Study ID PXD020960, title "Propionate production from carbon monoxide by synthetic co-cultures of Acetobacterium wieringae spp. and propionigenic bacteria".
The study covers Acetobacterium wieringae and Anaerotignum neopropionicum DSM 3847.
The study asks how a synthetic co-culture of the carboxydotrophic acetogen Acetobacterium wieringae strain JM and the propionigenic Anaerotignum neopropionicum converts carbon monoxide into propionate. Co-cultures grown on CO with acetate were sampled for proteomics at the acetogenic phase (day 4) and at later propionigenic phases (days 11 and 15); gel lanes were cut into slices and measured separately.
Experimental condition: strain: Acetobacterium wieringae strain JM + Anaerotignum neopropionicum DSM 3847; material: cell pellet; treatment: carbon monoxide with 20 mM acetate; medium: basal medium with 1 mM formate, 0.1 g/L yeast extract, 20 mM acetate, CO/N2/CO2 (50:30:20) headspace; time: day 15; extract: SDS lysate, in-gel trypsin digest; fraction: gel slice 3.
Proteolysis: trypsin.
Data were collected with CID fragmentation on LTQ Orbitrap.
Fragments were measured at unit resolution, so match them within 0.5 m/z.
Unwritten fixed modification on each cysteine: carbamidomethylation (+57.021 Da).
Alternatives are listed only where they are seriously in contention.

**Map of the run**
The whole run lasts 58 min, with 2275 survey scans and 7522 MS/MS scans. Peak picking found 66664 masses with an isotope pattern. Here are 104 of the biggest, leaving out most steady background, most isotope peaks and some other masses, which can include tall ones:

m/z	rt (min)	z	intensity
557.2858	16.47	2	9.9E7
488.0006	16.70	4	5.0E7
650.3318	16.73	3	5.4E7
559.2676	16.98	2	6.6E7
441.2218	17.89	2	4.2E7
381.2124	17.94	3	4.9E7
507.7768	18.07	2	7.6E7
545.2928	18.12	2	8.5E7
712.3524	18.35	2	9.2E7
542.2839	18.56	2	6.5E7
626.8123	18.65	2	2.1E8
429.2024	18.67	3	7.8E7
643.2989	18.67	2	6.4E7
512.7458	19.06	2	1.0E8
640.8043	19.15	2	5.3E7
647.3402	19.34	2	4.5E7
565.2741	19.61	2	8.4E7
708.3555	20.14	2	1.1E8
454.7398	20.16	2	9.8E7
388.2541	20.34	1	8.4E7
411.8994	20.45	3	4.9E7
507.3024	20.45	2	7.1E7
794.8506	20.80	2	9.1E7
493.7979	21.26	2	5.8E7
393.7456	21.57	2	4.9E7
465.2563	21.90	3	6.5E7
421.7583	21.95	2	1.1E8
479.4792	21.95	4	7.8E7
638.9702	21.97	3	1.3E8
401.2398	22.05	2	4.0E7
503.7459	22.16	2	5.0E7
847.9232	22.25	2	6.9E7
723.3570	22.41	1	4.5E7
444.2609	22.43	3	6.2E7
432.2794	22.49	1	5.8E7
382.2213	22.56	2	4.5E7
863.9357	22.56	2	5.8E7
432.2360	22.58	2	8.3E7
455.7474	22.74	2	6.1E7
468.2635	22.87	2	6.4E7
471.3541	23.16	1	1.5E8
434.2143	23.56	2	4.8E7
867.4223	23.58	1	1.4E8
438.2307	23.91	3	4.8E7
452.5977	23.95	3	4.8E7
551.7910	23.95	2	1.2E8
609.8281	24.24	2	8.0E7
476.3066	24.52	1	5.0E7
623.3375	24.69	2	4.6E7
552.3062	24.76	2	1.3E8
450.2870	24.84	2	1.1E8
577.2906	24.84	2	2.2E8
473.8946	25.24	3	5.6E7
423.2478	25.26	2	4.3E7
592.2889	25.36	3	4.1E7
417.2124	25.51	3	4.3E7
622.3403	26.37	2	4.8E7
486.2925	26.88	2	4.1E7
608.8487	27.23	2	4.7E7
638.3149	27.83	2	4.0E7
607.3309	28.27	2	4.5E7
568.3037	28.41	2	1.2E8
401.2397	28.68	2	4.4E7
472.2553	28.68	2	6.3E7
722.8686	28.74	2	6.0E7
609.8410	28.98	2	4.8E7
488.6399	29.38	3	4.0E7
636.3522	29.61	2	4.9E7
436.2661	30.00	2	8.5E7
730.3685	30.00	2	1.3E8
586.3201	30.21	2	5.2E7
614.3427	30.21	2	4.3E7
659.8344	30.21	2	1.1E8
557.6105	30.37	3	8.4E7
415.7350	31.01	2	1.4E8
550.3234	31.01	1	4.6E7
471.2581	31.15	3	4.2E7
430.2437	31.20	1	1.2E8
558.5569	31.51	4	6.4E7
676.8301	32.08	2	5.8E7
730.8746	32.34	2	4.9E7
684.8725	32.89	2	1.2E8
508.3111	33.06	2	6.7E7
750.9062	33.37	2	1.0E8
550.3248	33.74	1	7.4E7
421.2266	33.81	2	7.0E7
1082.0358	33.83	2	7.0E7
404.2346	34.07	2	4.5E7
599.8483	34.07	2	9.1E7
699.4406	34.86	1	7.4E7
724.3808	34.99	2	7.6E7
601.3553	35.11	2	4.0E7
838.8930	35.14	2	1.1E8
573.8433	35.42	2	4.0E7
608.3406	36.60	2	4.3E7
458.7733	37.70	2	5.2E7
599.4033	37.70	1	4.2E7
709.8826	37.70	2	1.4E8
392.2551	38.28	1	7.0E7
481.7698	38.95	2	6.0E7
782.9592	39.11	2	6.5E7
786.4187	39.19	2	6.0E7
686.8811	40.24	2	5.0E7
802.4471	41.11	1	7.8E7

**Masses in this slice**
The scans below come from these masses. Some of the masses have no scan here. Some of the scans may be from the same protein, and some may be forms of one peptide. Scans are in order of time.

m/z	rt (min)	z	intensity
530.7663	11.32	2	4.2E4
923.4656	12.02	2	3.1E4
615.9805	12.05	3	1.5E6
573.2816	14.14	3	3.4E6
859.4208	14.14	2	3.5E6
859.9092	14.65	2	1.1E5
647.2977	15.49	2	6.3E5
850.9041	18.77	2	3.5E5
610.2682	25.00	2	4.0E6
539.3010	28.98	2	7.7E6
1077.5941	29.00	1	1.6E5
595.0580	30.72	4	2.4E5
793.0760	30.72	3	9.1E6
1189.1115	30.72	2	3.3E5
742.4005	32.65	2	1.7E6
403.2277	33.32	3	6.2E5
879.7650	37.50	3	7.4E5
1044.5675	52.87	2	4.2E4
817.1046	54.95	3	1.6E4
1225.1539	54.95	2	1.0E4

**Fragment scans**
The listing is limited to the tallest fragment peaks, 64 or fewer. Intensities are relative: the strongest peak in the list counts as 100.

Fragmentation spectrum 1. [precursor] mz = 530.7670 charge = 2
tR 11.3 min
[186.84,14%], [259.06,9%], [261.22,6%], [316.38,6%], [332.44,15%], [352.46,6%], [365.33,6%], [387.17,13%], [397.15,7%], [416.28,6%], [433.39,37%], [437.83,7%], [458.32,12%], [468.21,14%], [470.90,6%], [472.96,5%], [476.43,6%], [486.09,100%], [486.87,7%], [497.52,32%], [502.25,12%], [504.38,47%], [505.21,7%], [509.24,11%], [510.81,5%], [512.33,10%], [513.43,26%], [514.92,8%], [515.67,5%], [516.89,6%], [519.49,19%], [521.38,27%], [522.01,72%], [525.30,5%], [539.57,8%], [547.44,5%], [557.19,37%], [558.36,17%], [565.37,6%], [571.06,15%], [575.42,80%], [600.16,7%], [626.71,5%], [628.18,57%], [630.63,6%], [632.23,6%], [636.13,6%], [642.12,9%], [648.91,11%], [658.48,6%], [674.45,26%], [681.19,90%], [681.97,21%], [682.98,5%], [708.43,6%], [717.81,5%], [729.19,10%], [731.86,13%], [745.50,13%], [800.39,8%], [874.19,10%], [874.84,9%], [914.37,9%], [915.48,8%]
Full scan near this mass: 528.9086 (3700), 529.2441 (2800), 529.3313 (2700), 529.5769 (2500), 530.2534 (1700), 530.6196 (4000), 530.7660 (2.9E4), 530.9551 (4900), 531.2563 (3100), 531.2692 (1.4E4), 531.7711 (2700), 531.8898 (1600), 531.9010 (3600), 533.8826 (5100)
Top hit: GEEAVAATANK
Reliability: 0.99
From: Arginine biosynthesis bifunctional protein ArgJ (argJ, A0ABY6HDT3, Acetobacterium wieringae)
Annotation:
m/z 261.22: y2
m/z 332.44: y3
m/z 433.39: y4
m/z 504.38: y5
m/z 575.42: y6
m/z 674.45: y7
m/z 745.50: y8
m/z 437.83: y9++
m/z 502.25: y10++
m/z 387.17: b4
m/z 486.09: b5
m/z 557.19: b6
m/z 628.18: b7
m/z 800.39: b9
m/z 914.37: b10
m/z 416.28: y4-NH3
m/z 468.21: b5-H2O
m/z 522.01: p-H2O++
m/z 505.21: y5 iso1
m/z 558.36: b6 iso1

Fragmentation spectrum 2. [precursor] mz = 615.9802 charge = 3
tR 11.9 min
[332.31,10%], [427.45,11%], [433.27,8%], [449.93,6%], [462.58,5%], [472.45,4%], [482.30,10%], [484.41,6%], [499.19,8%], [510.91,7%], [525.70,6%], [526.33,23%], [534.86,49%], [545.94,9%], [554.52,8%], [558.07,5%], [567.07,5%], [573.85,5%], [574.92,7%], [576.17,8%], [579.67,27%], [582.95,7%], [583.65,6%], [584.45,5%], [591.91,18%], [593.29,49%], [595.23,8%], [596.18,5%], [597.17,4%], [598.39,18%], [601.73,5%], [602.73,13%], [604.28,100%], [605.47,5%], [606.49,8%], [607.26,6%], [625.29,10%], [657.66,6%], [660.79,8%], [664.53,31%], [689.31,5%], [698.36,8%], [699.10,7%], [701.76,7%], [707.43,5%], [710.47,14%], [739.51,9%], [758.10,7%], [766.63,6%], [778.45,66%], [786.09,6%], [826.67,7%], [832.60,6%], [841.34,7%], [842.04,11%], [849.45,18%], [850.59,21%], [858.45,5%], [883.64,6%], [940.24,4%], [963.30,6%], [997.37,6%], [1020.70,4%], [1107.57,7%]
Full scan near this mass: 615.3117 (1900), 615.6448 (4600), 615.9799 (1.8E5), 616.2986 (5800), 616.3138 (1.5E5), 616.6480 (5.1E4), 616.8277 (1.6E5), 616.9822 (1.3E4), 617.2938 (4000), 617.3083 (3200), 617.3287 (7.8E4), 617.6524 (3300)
Top hit: KQAVVVNSGNANACTGQK
Reliability: 0.99
From: Arginine biosynthesis bifunctional protein ArgJ (argJ, A0ABY6HDT3, Acetobacterium wieringae)
Annotation:
m/z 332.31: y3
m/z 433.27: y4
m/z 593.29: y5
m/z 664.53: y6
m/z 778.45: y7
m/z 849.45: y8
m/z 482.30: y9++
m/z 510.91: y10++
m/z 1107.57: y11
m/z 554.52: y11++
m/z 660.79: y13++
m/z 710.47: y14++
m/z 427.45: b4
m/z 526.33: b5
m/z 625.29: b6
m/z 739.51: b7
m/z 826.67: b8
m/z 883.64: b9
m/z 499.19: b10++
m/z 534.86: b11++
m/z 591.91: b12++
m/z 707.43: b14++
m/z 758.10: b15++
m/z 576.17: y5-NH3
m/z 850.59: b17++ or y17-H2O++

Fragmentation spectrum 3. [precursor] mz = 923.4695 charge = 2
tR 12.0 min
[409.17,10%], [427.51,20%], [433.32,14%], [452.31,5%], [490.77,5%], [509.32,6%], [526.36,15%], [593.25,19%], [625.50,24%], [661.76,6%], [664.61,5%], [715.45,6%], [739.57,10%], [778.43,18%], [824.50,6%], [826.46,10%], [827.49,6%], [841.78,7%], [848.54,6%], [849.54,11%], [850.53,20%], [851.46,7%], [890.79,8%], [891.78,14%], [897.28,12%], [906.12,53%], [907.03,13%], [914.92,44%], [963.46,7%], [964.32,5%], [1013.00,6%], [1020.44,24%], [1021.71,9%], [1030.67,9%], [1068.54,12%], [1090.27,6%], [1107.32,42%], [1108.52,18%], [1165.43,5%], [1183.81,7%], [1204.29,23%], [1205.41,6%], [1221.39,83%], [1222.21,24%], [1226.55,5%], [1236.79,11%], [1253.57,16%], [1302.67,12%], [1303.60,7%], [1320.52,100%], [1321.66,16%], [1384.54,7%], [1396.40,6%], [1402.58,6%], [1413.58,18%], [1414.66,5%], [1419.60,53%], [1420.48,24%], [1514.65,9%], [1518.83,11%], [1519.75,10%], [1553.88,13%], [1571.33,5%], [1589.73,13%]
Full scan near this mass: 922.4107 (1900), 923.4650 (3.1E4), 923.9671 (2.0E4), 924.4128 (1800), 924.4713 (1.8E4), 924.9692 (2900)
The same neutral mass as scan 2, at another charge and at about the same time. The peaks in common include that scan's b6, b7, b8, y4, y5, y7, y8 and y11.
Top hit: KQAVVVNSGNANACTGQK
Reliability: 0.99
From: Arginine biosynthesis bifunctional protein ArgJ (argJ, A0ABY6HDT3, Acetobacterium wieringae)
Annotation:
m/z 433.32: y4
m/z 593.25: y5
m/z 778.43: y7
m/z 849.54: y8
m/z 963.46: y9
m/z 1020.44: y10
m/z 1107.32: y11
m/z 1221.39: y12
m/z 1320.52: y13
m/z 1419.60: y14
m/z 1518.83: y15
m/z 1589.73: y16
m/z 526.36: b5
m/z 625.50: b6
m/z 739.57: b7
m/z 826.46: b8
m/z 1068.54: b11
m/z 1253.57: b13
m/z 1413.58: b14
m/z 1514.65: b15
m/z 1402.58: y14-NH3
m/z 409.17: b4-H2O
m/z 509.32: b5-NH3
m/z 1165.43: b12-NH3
m/z 850.53: b17++ or y17-H2O++
m/z 914.92: p-H2O++
m/z 827.49: b8 iso1
m/z 964.32: y9 iso1
m/z 1108.52: y11 iso1
m/z 1222.21: y12 iso1
m/z 1321.66: y13 iso1
m/z 1414.66: b14 iso1
m/z 1420.48: y14 iso1
m/z 1519.75: y15 iso1

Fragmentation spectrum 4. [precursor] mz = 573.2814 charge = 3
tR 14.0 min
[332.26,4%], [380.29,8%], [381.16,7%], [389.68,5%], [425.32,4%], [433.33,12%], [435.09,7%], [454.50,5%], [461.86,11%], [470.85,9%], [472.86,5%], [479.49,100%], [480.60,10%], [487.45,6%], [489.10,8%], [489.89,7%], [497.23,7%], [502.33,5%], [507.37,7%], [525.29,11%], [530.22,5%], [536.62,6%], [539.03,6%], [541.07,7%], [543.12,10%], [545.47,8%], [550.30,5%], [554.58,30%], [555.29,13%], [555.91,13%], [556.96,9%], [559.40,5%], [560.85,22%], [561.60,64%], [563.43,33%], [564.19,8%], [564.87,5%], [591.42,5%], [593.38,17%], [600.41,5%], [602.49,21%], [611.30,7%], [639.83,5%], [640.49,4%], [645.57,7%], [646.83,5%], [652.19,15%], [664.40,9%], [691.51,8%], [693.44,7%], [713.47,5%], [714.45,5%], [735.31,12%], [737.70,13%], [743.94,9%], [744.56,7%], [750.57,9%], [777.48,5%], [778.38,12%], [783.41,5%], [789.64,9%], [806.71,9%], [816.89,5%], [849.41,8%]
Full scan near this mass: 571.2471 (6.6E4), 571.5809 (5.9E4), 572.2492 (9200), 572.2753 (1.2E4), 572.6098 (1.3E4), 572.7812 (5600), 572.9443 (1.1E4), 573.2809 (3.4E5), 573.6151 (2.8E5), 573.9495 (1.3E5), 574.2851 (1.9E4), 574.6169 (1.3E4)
Compared with scan 2, the neutral mass is about 128.10 Da lighter. The peaks in common include that scan's y3, y4, y5, y6, y7 and y8. Moved by the same mass, divided by the ion's charge: that scan's b11++ to 470.85 (b10++ here).
Top hit: QAVVVNSGNANACTGQK
Reliability: 0.99
From: Arginine biosynthesis bifunctional protein ArgJ (argJ, A0ABY6HDT3, Acetobacterium wieringae)
Annotation:
m/z 332.26: y3
m/z 433.33: y4
m/z 593.38: y5
m/z 664.40: y6
m/z 778.38: y7
m/z 849.41: y8
m/z 425.32: y8++
m/z 470.85: b10++
m/z 563.43: b12++
m/z 602.49: y12-H2O++
m/z 479.49: b5-H2O
m/z 461.86: b10-H2O++
m/z 554.58: y11++ or b12-H2O++
m/z 480.60: b5-H2O iso1

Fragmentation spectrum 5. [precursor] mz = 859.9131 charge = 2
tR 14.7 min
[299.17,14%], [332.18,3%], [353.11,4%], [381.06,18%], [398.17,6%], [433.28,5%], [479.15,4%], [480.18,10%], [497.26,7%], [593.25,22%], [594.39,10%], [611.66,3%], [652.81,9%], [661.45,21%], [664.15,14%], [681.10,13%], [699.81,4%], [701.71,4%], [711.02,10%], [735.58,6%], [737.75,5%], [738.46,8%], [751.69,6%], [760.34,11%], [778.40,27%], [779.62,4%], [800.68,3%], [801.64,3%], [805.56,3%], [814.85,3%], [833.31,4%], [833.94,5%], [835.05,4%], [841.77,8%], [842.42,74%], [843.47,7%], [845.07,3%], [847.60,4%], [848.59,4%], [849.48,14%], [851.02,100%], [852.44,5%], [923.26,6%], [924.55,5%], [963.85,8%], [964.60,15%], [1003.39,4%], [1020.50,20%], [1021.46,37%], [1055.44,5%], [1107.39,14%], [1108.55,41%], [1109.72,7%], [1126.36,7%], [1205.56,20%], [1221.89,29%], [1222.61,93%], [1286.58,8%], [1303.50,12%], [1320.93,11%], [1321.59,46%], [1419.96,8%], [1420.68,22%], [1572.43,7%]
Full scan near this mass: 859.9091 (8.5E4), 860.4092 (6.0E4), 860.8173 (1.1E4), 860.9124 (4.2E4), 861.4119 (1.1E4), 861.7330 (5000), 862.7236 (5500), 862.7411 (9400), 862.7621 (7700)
Compared with scan 4, the neutral mass is about 0.99 Da heavier. Shared peaks include that scan's y3, y4, y5, y6, y7 and y8.
Top hit: QAVVVNSGN[Deamidated]ANACTGQK
Reliability: 0.85
Runners-up: QAVVVN[Deamidated]SGNANACTGQK (0.10)
From: Arginine biosynthesis bifunctional protein ArgJ (argJ, A0ABY6HDT3, Acetobacterium wieringae)
Annotation (first sequence):
m/z 332.18: y3
m/z 433.28: y4
m/z 593.25: y5
m/z 664.15: y6
m/z 778.40: y7
m/z 849.48: y8
m/z 964.60: y9
m/z 1021.46: y10
m/z 1108.55: y11
m/z 1222.61: y12
m/z 1321.59: y13
m/z 661.45: y13++
m/z 1420.68: y14
m/z 711.02: y14++
m/z 299.17: b3
m/z 398.17: b4
m/z 497.26: b5
m/z 1055.44: b11
m/z 1286.58: b13
m/z 1003.39: y10-H2O
m/z 1205.56: y12-NH3
m/z 1303.50: y13-H2O
m/z 381.06: b4-NH3
m/z 479.15: b5-H2O
m/z 480.18: b5-NH3
m/z 738.46: b8-NH3
m/z 852.44: b9-H2O
m/z 924.55: b10-NH3
m/z 842.42: a9
m/z 760.34: y7-H2O or y15++
m/z 851.02: p-H2O++
m/z 1109.72: y11 iso1

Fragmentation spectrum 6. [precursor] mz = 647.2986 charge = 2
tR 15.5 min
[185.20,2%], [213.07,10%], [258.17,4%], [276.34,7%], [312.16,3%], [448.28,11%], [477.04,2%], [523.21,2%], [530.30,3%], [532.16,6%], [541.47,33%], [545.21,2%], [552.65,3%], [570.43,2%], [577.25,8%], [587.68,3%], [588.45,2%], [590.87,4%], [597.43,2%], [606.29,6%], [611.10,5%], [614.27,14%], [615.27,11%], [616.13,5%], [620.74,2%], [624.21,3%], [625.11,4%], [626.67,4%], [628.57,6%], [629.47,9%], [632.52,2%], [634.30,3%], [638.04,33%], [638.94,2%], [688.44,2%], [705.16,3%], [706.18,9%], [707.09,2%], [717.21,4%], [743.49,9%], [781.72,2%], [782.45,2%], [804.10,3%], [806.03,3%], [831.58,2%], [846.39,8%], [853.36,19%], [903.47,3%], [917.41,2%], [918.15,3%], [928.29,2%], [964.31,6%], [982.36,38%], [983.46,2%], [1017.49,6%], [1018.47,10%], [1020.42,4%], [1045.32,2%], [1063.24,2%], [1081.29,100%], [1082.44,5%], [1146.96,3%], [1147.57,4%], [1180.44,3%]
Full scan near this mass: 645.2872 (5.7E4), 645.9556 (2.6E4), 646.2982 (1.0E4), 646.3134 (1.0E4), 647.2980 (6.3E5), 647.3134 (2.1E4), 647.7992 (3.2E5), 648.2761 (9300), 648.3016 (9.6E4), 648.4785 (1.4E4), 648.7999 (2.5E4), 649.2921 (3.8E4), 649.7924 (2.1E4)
Top hit: IVVEM[Oxidation]EEGDEK
Reliability: 0.99
From: Arginine biosynthesis bifunctional protein ArgJ (argJ, A0ABY6HDT3, Acetobacterium wieringae)
Annotation:
m/z 276.34: y2
m/z 448.28: y4
m/z 577.25: y5
m/z 706.18: y6
m/z 853.36: y7
m/z 982.36: y8
m/z 1081.29: y9
m/z 541.47: y9++
m/z 1180.44: y10
m/z 590.87: y10++
m/z 213.07: b2
m/z 312.16: b3
m/z 717.21: b6
m/z 846.39: b7
m/z 903.47: b8
m/z 1018.47: b9
m/z 1147.57: b10
m/z 258.17: y2-H2O
m/z 964.31: y8-H2O
m/z 570.43: b5-H2O
m/z 185.20: a2
m/z 638.04: p-H2O++
m/z 707.09: y6 iso1
m/z 983.46: y8 iso1
m/z 1082.44: y9 iso1

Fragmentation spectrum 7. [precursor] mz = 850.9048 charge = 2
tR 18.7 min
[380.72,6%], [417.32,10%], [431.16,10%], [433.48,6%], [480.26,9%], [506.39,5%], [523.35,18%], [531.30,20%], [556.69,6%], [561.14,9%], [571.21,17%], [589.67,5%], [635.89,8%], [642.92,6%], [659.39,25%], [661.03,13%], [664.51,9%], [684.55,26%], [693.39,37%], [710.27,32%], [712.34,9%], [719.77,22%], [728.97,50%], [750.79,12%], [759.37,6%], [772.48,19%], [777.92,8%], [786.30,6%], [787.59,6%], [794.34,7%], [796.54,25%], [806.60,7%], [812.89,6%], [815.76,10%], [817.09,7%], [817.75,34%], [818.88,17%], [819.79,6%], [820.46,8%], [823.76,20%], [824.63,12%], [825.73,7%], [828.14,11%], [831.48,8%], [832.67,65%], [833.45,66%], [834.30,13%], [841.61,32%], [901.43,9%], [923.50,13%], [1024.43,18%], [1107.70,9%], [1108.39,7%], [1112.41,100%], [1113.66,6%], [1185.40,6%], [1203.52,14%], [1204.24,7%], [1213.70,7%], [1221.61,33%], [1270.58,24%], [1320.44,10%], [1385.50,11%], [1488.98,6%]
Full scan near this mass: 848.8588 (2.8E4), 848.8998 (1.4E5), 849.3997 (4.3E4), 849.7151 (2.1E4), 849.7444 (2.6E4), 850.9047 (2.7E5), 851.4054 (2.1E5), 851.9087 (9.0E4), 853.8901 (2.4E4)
Relative to scan 2, the neutral mass is about 145.12 Da lighter. Recurring here: that scan's y4, y11, y13++ and y14++. Moved by the same mass: that scan's b6 to 480.26 (b5 here).
Top hit: [Gln->pyro-Glu]-QAVVVNSGNANACTGQK
Reliability: 0.99
From: Arginine biosynthesis bifunctional protein ArgJ (argJ, A0ABY6HDT3, Acetobacterium wieringae)
Annotation:
m/z 433.48: y4
m/z 1107.70: y11
m/z 1221.61: y12
m/z 1320.44: y13
m/z 661.03: y13++
m/z 710.27: y14++
m/z 480.26: b5
m/z 923.50: b10
m/z 1108.39: b12
m/z 1203.52: y12-H2O
m/z 664.51: y6 or b7-NH3
m/z 841.61: p-H2O++

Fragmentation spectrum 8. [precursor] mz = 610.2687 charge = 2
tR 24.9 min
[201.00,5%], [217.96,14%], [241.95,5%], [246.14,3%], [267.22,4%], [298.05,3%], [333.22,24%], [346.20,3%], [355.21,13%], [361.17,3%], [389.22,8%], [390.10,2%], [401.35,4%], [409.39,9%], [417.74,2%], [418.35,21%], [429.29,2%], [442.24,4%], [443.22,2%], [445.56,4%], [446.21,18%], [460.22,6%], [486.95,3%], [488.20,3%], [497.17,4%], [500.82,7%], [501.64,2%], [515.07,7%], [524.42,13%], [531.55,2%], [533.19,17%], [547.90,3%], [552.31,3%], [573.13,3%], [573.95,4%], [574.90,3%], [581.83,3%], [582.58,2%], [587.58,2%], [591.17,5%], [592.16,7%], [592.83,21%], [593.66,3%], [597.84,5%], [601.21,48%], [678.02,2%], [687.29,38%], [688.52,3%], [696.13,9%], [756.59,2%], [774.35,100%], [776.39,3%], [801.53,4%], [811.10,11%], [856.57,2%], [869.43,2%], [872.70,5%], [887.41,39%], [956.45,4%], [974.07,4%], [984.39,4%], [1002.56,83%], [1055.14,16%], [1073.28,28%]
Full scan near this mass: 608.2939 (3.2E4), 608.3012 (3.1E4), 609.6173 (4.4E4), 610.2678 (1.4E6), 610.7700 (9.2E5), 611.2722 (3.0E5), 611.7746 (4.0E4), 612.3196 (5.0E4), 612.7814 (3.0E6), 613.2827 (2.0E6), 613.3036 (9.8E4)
Top hit: GCDLSYDYVK
Reliability: 0.99
From: Arginine biosynthesis bifunctional protein ArgJ (argJ, A0ABY6HDT3, Acetobacterium wieringae)
Annotation:
m/z 246.14: y2
m/z 409.39: y3
m/z 524.42: y4
m/z 687.29: y5
m/z 774.35: y6
m/z 887.41: y7
m/z 1002.56: y8
m/z 581.83: y9++
m/z 217.96: b2
m/z 333.22: b3
m/z 446.21: b4
m/z 533.19: b5
m/z 696.13: b6
m/z 811.10: b7
m/z 1073.28: b9
m/z 869.43: y7-H2O
m/z 984.39: y8-H2O
m/z 515.07: b5-H2O
m/z 956.45: b8-H2O
m/z 418.35: a4
m/z 601.21: p-H2O++

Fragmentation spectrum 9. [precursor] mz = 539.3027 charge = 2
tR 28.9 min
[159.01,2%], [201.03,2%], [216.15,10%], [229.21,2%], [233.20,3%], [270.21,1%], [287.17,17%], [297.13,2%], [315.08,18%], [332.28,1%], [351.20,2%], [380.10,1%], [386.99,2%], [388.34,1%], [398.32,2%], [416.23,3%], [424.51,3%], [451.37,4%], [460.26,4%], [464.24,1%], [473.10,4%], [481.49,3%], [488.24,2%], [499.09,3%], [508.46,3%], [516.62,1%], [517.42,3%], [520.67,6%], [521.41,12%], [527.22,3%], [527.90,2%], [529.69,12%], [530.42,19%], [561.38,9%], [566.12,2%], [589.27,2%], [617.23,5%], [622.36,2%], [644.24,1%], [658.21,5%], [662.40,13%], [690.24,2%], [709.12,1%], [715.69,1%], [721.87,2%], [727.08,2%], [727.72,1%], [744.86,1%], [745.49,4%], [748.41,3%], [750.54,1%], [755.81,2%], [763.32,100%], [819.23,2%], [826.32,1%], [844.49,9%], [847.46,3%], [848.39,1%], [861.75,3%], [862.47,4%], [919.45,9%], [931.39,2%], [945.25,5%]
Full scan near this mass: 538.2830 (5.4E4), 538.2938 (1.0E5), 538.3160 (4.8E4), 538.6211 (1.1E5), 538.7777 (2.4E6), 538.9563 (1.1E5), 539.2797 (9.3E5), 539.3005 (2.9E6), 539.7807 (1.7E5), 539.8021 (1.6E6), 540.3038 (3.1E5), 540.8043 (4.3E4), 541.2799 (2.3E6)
Top hit: TGGVTTPLGFK
Reliability: 0.99
From: Arginine biosynthesis bifunctional protein ArgJ (argJ, A0ABY6HDT3, Acetobacterium wieringae)
Annotation:
m/z 561.38: y5
m/z 662.40: y6
m/z 763.32: y7
m/z 862.47: y8
m/z 919.45: y9
m/z 460.26: y9++
m/z 216.15: b3
m/z 315.08: b4
m/z 416.23: b5
m/z 517.42: b6
m/z 931.39: b10
m/z 745.49: y7-H2O
m/z 844.49: y8-H2O
m/z 297.13: b4-H2O
m/z 398.32: b5-H2O
m/z 287.17: a4
m/z 530.42: p-H2O++

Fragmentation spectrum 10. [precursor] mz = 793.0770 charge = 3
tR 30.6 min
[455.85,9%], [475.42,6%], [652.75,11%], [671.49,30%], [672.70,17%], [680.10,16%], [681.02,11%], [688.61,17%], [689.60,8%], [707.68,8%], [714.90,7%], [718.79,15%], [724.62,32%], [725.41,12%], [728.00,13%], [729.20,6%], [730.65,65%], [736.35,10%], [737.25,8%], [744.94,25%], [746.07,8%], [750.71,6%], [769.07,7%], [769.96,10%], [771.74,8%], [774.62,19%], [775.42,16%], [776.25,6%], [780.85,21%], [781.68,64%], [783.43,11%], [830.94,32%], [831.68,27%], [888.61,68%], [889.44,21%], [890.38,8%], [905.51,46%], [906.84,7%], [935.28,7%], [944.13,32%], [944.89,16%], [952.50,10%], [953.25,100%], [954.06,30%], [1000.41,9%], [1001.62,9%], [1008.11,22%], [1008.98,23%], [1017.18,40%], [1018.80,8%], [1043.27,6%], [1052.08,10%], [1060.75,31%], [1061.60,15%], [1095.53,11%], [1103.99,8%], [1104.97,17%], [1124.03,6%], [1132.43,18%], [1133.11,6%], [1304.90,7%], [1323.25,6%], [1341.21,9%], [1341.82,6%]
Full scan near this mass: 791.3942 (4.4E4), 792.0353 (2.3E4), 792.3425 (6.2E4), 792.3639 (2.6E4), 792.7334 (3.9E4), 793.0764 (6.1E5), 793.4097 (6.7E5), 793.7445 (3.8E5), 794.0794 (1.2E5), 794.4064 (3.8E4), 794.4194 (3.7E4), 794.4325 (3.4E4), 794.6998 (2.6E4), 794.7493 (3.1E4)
Top hit: LGSSQEDGDIAANTILTTDTVKK
Reliability: 0.99
From: Arginine biosynthesis bifunctional protein ArgJ (argJ, A0ABY6HDT3, Acetobacterium wieringae)
Annotation:
m/z 475.42: y4
m/z 905.51: y8
m/z 1018.80: y9
m/z 1304.90: y12
m/z 652.75: y12++
m/z 688.61: y13++
m/z 744.94: y14++
m/z 830.94: y16++
m/z 888.61: y17++
m/z 953.25: y18++
m/z 1017.18: y19++
m/z 1060.75: y20++
m/z 707.68: y20+++
m/z 1103.99: y21++
m/z 1001.62: y9-NH3
m/z 671.49: b14-H2O++
m/z 728.00: b15-H2O++
m/z 1043.27: b21-H2O++
m/z 774.62: b8 or y7-H2O

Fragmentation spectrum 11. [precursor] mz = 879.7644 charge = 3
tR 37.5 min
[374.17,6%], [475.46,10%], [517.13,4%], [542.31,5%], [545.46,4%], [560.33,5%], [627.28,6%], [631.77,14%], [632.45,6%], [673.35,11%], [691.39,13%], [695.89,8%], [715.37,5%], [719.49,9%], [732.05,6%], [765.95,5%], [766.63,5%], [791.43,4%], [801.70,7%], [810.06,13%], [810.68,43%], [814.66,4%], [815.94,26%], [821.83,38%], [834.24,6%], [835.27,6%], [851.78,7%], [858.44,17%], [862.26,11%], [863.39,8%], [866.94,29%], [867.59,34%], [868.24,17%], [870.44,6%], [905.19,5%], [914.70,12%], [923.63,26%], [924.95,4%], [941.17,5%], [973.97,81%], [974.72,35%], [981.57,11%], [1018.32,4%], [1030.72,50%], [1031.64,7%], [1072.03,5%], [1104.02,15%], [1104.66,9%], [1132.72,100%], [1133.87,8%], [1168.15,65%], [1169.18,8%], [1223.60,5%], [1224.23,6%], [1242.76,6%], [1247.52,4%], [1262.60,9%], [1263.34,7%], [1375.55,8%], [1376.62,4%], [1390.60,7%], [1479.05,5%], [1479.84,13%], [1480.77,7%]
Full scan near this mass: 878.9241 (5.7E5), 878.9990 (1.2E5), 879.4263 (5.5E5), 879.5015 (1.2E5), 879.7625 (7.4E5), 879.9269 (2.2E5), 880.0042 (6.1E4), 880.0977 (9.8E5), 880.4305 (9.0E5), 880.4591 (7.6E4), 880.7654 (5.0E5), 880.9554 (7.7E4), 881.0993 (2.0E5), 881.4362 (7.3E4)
Top hit: SSQSGMITLLNDGAPIAFDEDEAKK
Reliability: 0.99
From: Arginine biosynthesis bifunctional protein ArgJ (argJ, A0ABY6HDT3, Acetobacterium wieringae)
Annotation:
m/z 475.46: y4
m/z 719.49: y6
m/z 981.57: y8
m/z 1262.60: y11
m/z 695.89: y13++
m/z 810.68: y15++
m/z 866.94: y16++
m/z 923.63: y17++
m/z 973.97: y18++
m/z 1030.72: y19++
m/z 1168.15: y22++
m/z 821.83: y23+++
m/z 691.39: b7
m/z 1132.72: b11
m/z 914.70: y17-H2O++
m/z 560.33: b6-H2O
m/z 673.35: b7-H2O
m/z 1104.66: a11
m/z 1133.87: b11 iso1

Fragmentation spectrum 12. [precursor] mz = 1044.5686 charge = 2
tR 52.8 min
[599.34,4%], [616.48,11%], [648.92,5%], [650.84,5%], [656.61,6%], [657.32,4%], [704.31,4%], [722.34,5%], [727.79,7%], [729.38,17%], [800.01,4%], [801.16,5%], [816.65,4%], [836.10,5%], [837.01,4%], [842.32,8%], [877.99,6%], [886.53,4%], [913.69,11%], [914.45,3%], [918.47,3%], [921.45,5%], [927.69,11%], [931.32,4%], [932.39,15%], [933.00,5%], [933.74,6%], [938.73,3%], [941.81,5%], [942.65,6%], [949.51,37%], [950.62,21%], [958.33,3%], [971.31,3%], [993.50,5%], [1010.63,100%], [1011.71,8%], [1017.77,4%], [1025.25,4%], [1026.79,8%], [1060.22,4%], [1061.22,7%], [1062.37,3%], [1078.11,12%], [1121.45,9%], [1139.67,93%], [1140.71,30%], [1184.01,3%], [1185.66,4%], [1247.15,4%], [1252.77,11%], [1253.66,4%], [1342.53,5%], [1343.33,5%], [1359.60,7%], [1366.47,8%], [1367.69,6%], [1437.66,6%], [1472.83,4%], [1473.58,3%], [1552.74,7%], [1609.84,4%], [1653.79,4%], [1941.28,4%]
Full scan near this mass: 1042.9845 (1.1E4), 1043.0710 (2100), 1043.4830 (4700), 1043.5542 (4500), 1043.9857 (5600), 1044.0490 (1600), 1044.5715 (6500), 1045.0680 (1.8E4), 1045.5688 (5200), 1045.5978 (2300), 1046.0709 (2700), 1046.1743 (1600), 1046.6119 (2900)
Top hit: SFVTTDANIEPALLDQLLK
Reliability: 0.99
From: Arginine biosynthesis bifunctional protein ArgJ (argJ, A0ABY6HDT3, Acetobacterium wieringae)
Annotation:
m/z 616.48: y5
m/z 729.38: y6
m/z 842.32: y7
m/z 913.69: y8
m/z 1010.63: y9
m/z 1139.67: y10
m/z 1252.77: y11
m/z 1366.47: y12
m/z 1437.66: y13
m/z 1552.74: y14
m/z 1653.79: y15
m/z 877.99: y16++
m/z 927.69: y17++
m/z 722.34: b7
m/z 949.51: b9
m/z 1359.60: b13
m/z 1472.83: b14
m/z 599.34: y5-NH3
m/z 993.50: y9-NH3
m/z 1121.45: y10-H2O
m/z 704.31: b7-H2O
m/z 931.32: b9-H2O
m/z 932.39: b9-NH3
m/z 1342.53: b13-NH3
m/z 921.45: a9
m/z 950.62: b9 iso1
m/z 1011.71: y9 iso1
m/z 1140.71: y10 iso1
m/z 1253.66: y11 iso1

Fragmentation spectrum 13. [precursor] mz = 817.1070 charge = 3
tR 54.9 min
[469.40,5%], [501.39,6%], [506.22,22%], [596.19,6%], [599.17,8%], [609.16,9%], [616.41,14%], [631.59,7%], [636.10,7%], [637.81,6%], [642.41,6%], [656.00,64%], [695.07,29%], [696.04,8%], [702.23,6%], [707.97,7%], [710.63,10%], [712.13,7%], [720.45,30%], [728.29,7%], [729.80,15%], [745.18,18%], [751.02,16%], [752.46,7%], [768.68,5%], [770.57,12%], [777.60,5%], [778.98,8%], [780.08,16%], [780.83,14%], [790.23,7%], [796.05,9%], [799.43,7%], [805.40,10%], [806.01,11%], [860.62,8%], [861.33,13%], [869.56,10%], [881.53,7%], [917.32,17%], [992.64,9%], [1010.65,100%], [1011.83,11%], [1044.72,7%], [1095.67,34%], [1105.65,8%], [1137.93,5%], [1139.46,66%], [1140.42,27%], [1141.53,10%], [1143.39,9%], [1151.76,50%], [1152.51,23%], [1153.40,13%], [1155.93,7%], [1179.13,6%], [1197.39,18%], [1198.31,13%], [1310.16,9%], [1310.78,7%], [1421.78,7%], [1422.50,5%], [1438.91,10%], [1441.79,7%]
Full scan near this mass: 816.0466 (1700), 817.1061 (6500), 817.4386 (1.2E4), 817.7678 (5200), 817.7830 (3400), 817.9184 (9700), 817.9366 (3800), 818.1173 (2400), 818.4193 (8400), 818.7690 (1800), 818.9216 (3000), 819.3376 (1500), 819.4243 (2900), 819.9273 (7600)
Relative to scan 12, this peptide measures about 361.18 Da heavier. The peaks in common include scan 12's y5, y9 and y10.
Top hit: TM[Oxidation]LSFVTTDANIEPALLDQLLK
Reliability: 0.90
From: Arginine biosynthesis bifunctional protein ArgJ (argJ, A0ABY6HDT3, Acetobacterium wieringae)
Annotation:
m/z 501.39: y4
m/z 616.41: y5
m/z 1010.65: y9
m/z 1139.46: y10
m/z 1044.72: y19++
m/z 596.19: b5
m/z 1197.39: b11
m/z 656.00: b12++
m/z 720.45: b13++
m/z 861.33: b16++
m/z 917.32: b17++
m/z 1095.67: b20++
m/z 1151.76: b21++
m/z 599.17: b11++ or y5-NH3
m/z 1011.83: y9 iso1
m/z 1140.42: y10 iso1
m/z 1198.31: b11 iso1

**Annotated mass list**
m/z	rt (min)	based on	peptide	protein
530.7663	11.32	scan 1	GEEAVAATANK	argJ
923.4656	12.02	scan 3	KQAVVVNSGNANACTGQK	argJ
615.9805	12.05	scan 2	KQAVVVNSGNANACTGQK	argJ
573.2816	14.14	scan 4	QAVVVNSGNANACTGQK	argJ
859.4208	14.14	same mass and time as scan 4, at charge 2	QAVVVNSGNANACTGQK	argJ
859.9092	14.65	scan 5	QAVVVNSGN[Deamidated]ANACTGQK (site uncertain)	argJ
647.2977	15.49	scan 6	IVVEM[Oxidation]EEGDEK	argJ
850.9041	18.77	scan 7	[Gln->pyro-Glu]-QAVVVNSGNANACTGQK	argJ
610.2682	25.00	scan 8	GCDLSYDYVK	argJ
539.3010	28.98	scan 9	TGGVTTPLGFK	argJ
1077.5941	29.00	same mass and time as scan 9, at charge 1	TGGVTTPLGFK	argJ
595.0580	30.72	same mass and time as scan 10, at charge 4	LGSSQEDGDIAANTILTTDTVKK	argJ
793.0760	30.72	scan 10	LGSSQEDGDIAANTILTTDTVKK	argJ
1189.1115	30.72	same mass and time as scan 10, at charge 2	LGSSQEDGDIAANTILTTDTVKK	argJ
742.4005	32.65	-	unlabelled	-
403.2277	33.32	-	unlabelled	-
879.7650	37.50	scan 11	SSQSGMITLLNDGAPIAFDEDEAKK	argJ
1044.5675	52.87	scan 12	SFVTTDANIEPALLDQLLK	argJ
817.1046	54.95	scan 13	TM[Oxidation]LSFVTTDANIEPALLDQLLK	argJ
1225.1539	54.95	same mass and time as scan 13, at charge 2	TM[Oxidation]LSFVTTDANIEPALLDQLLK	argJ

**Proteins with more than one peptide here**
- Scans 1, 2, 3, 4, 5, 6, 7, 8, 9, 10, 11, 12 and 13: 10 peptides of Arginine biosynthesis bifunctional protein ArgJ (argJ, A0ABY6HDT3, Acetobacterium wieringae). These scans cover residues 6-16, 69-97, 137-159, 190-211, 343-367, 376-386 and 391-400 of its 407 residues.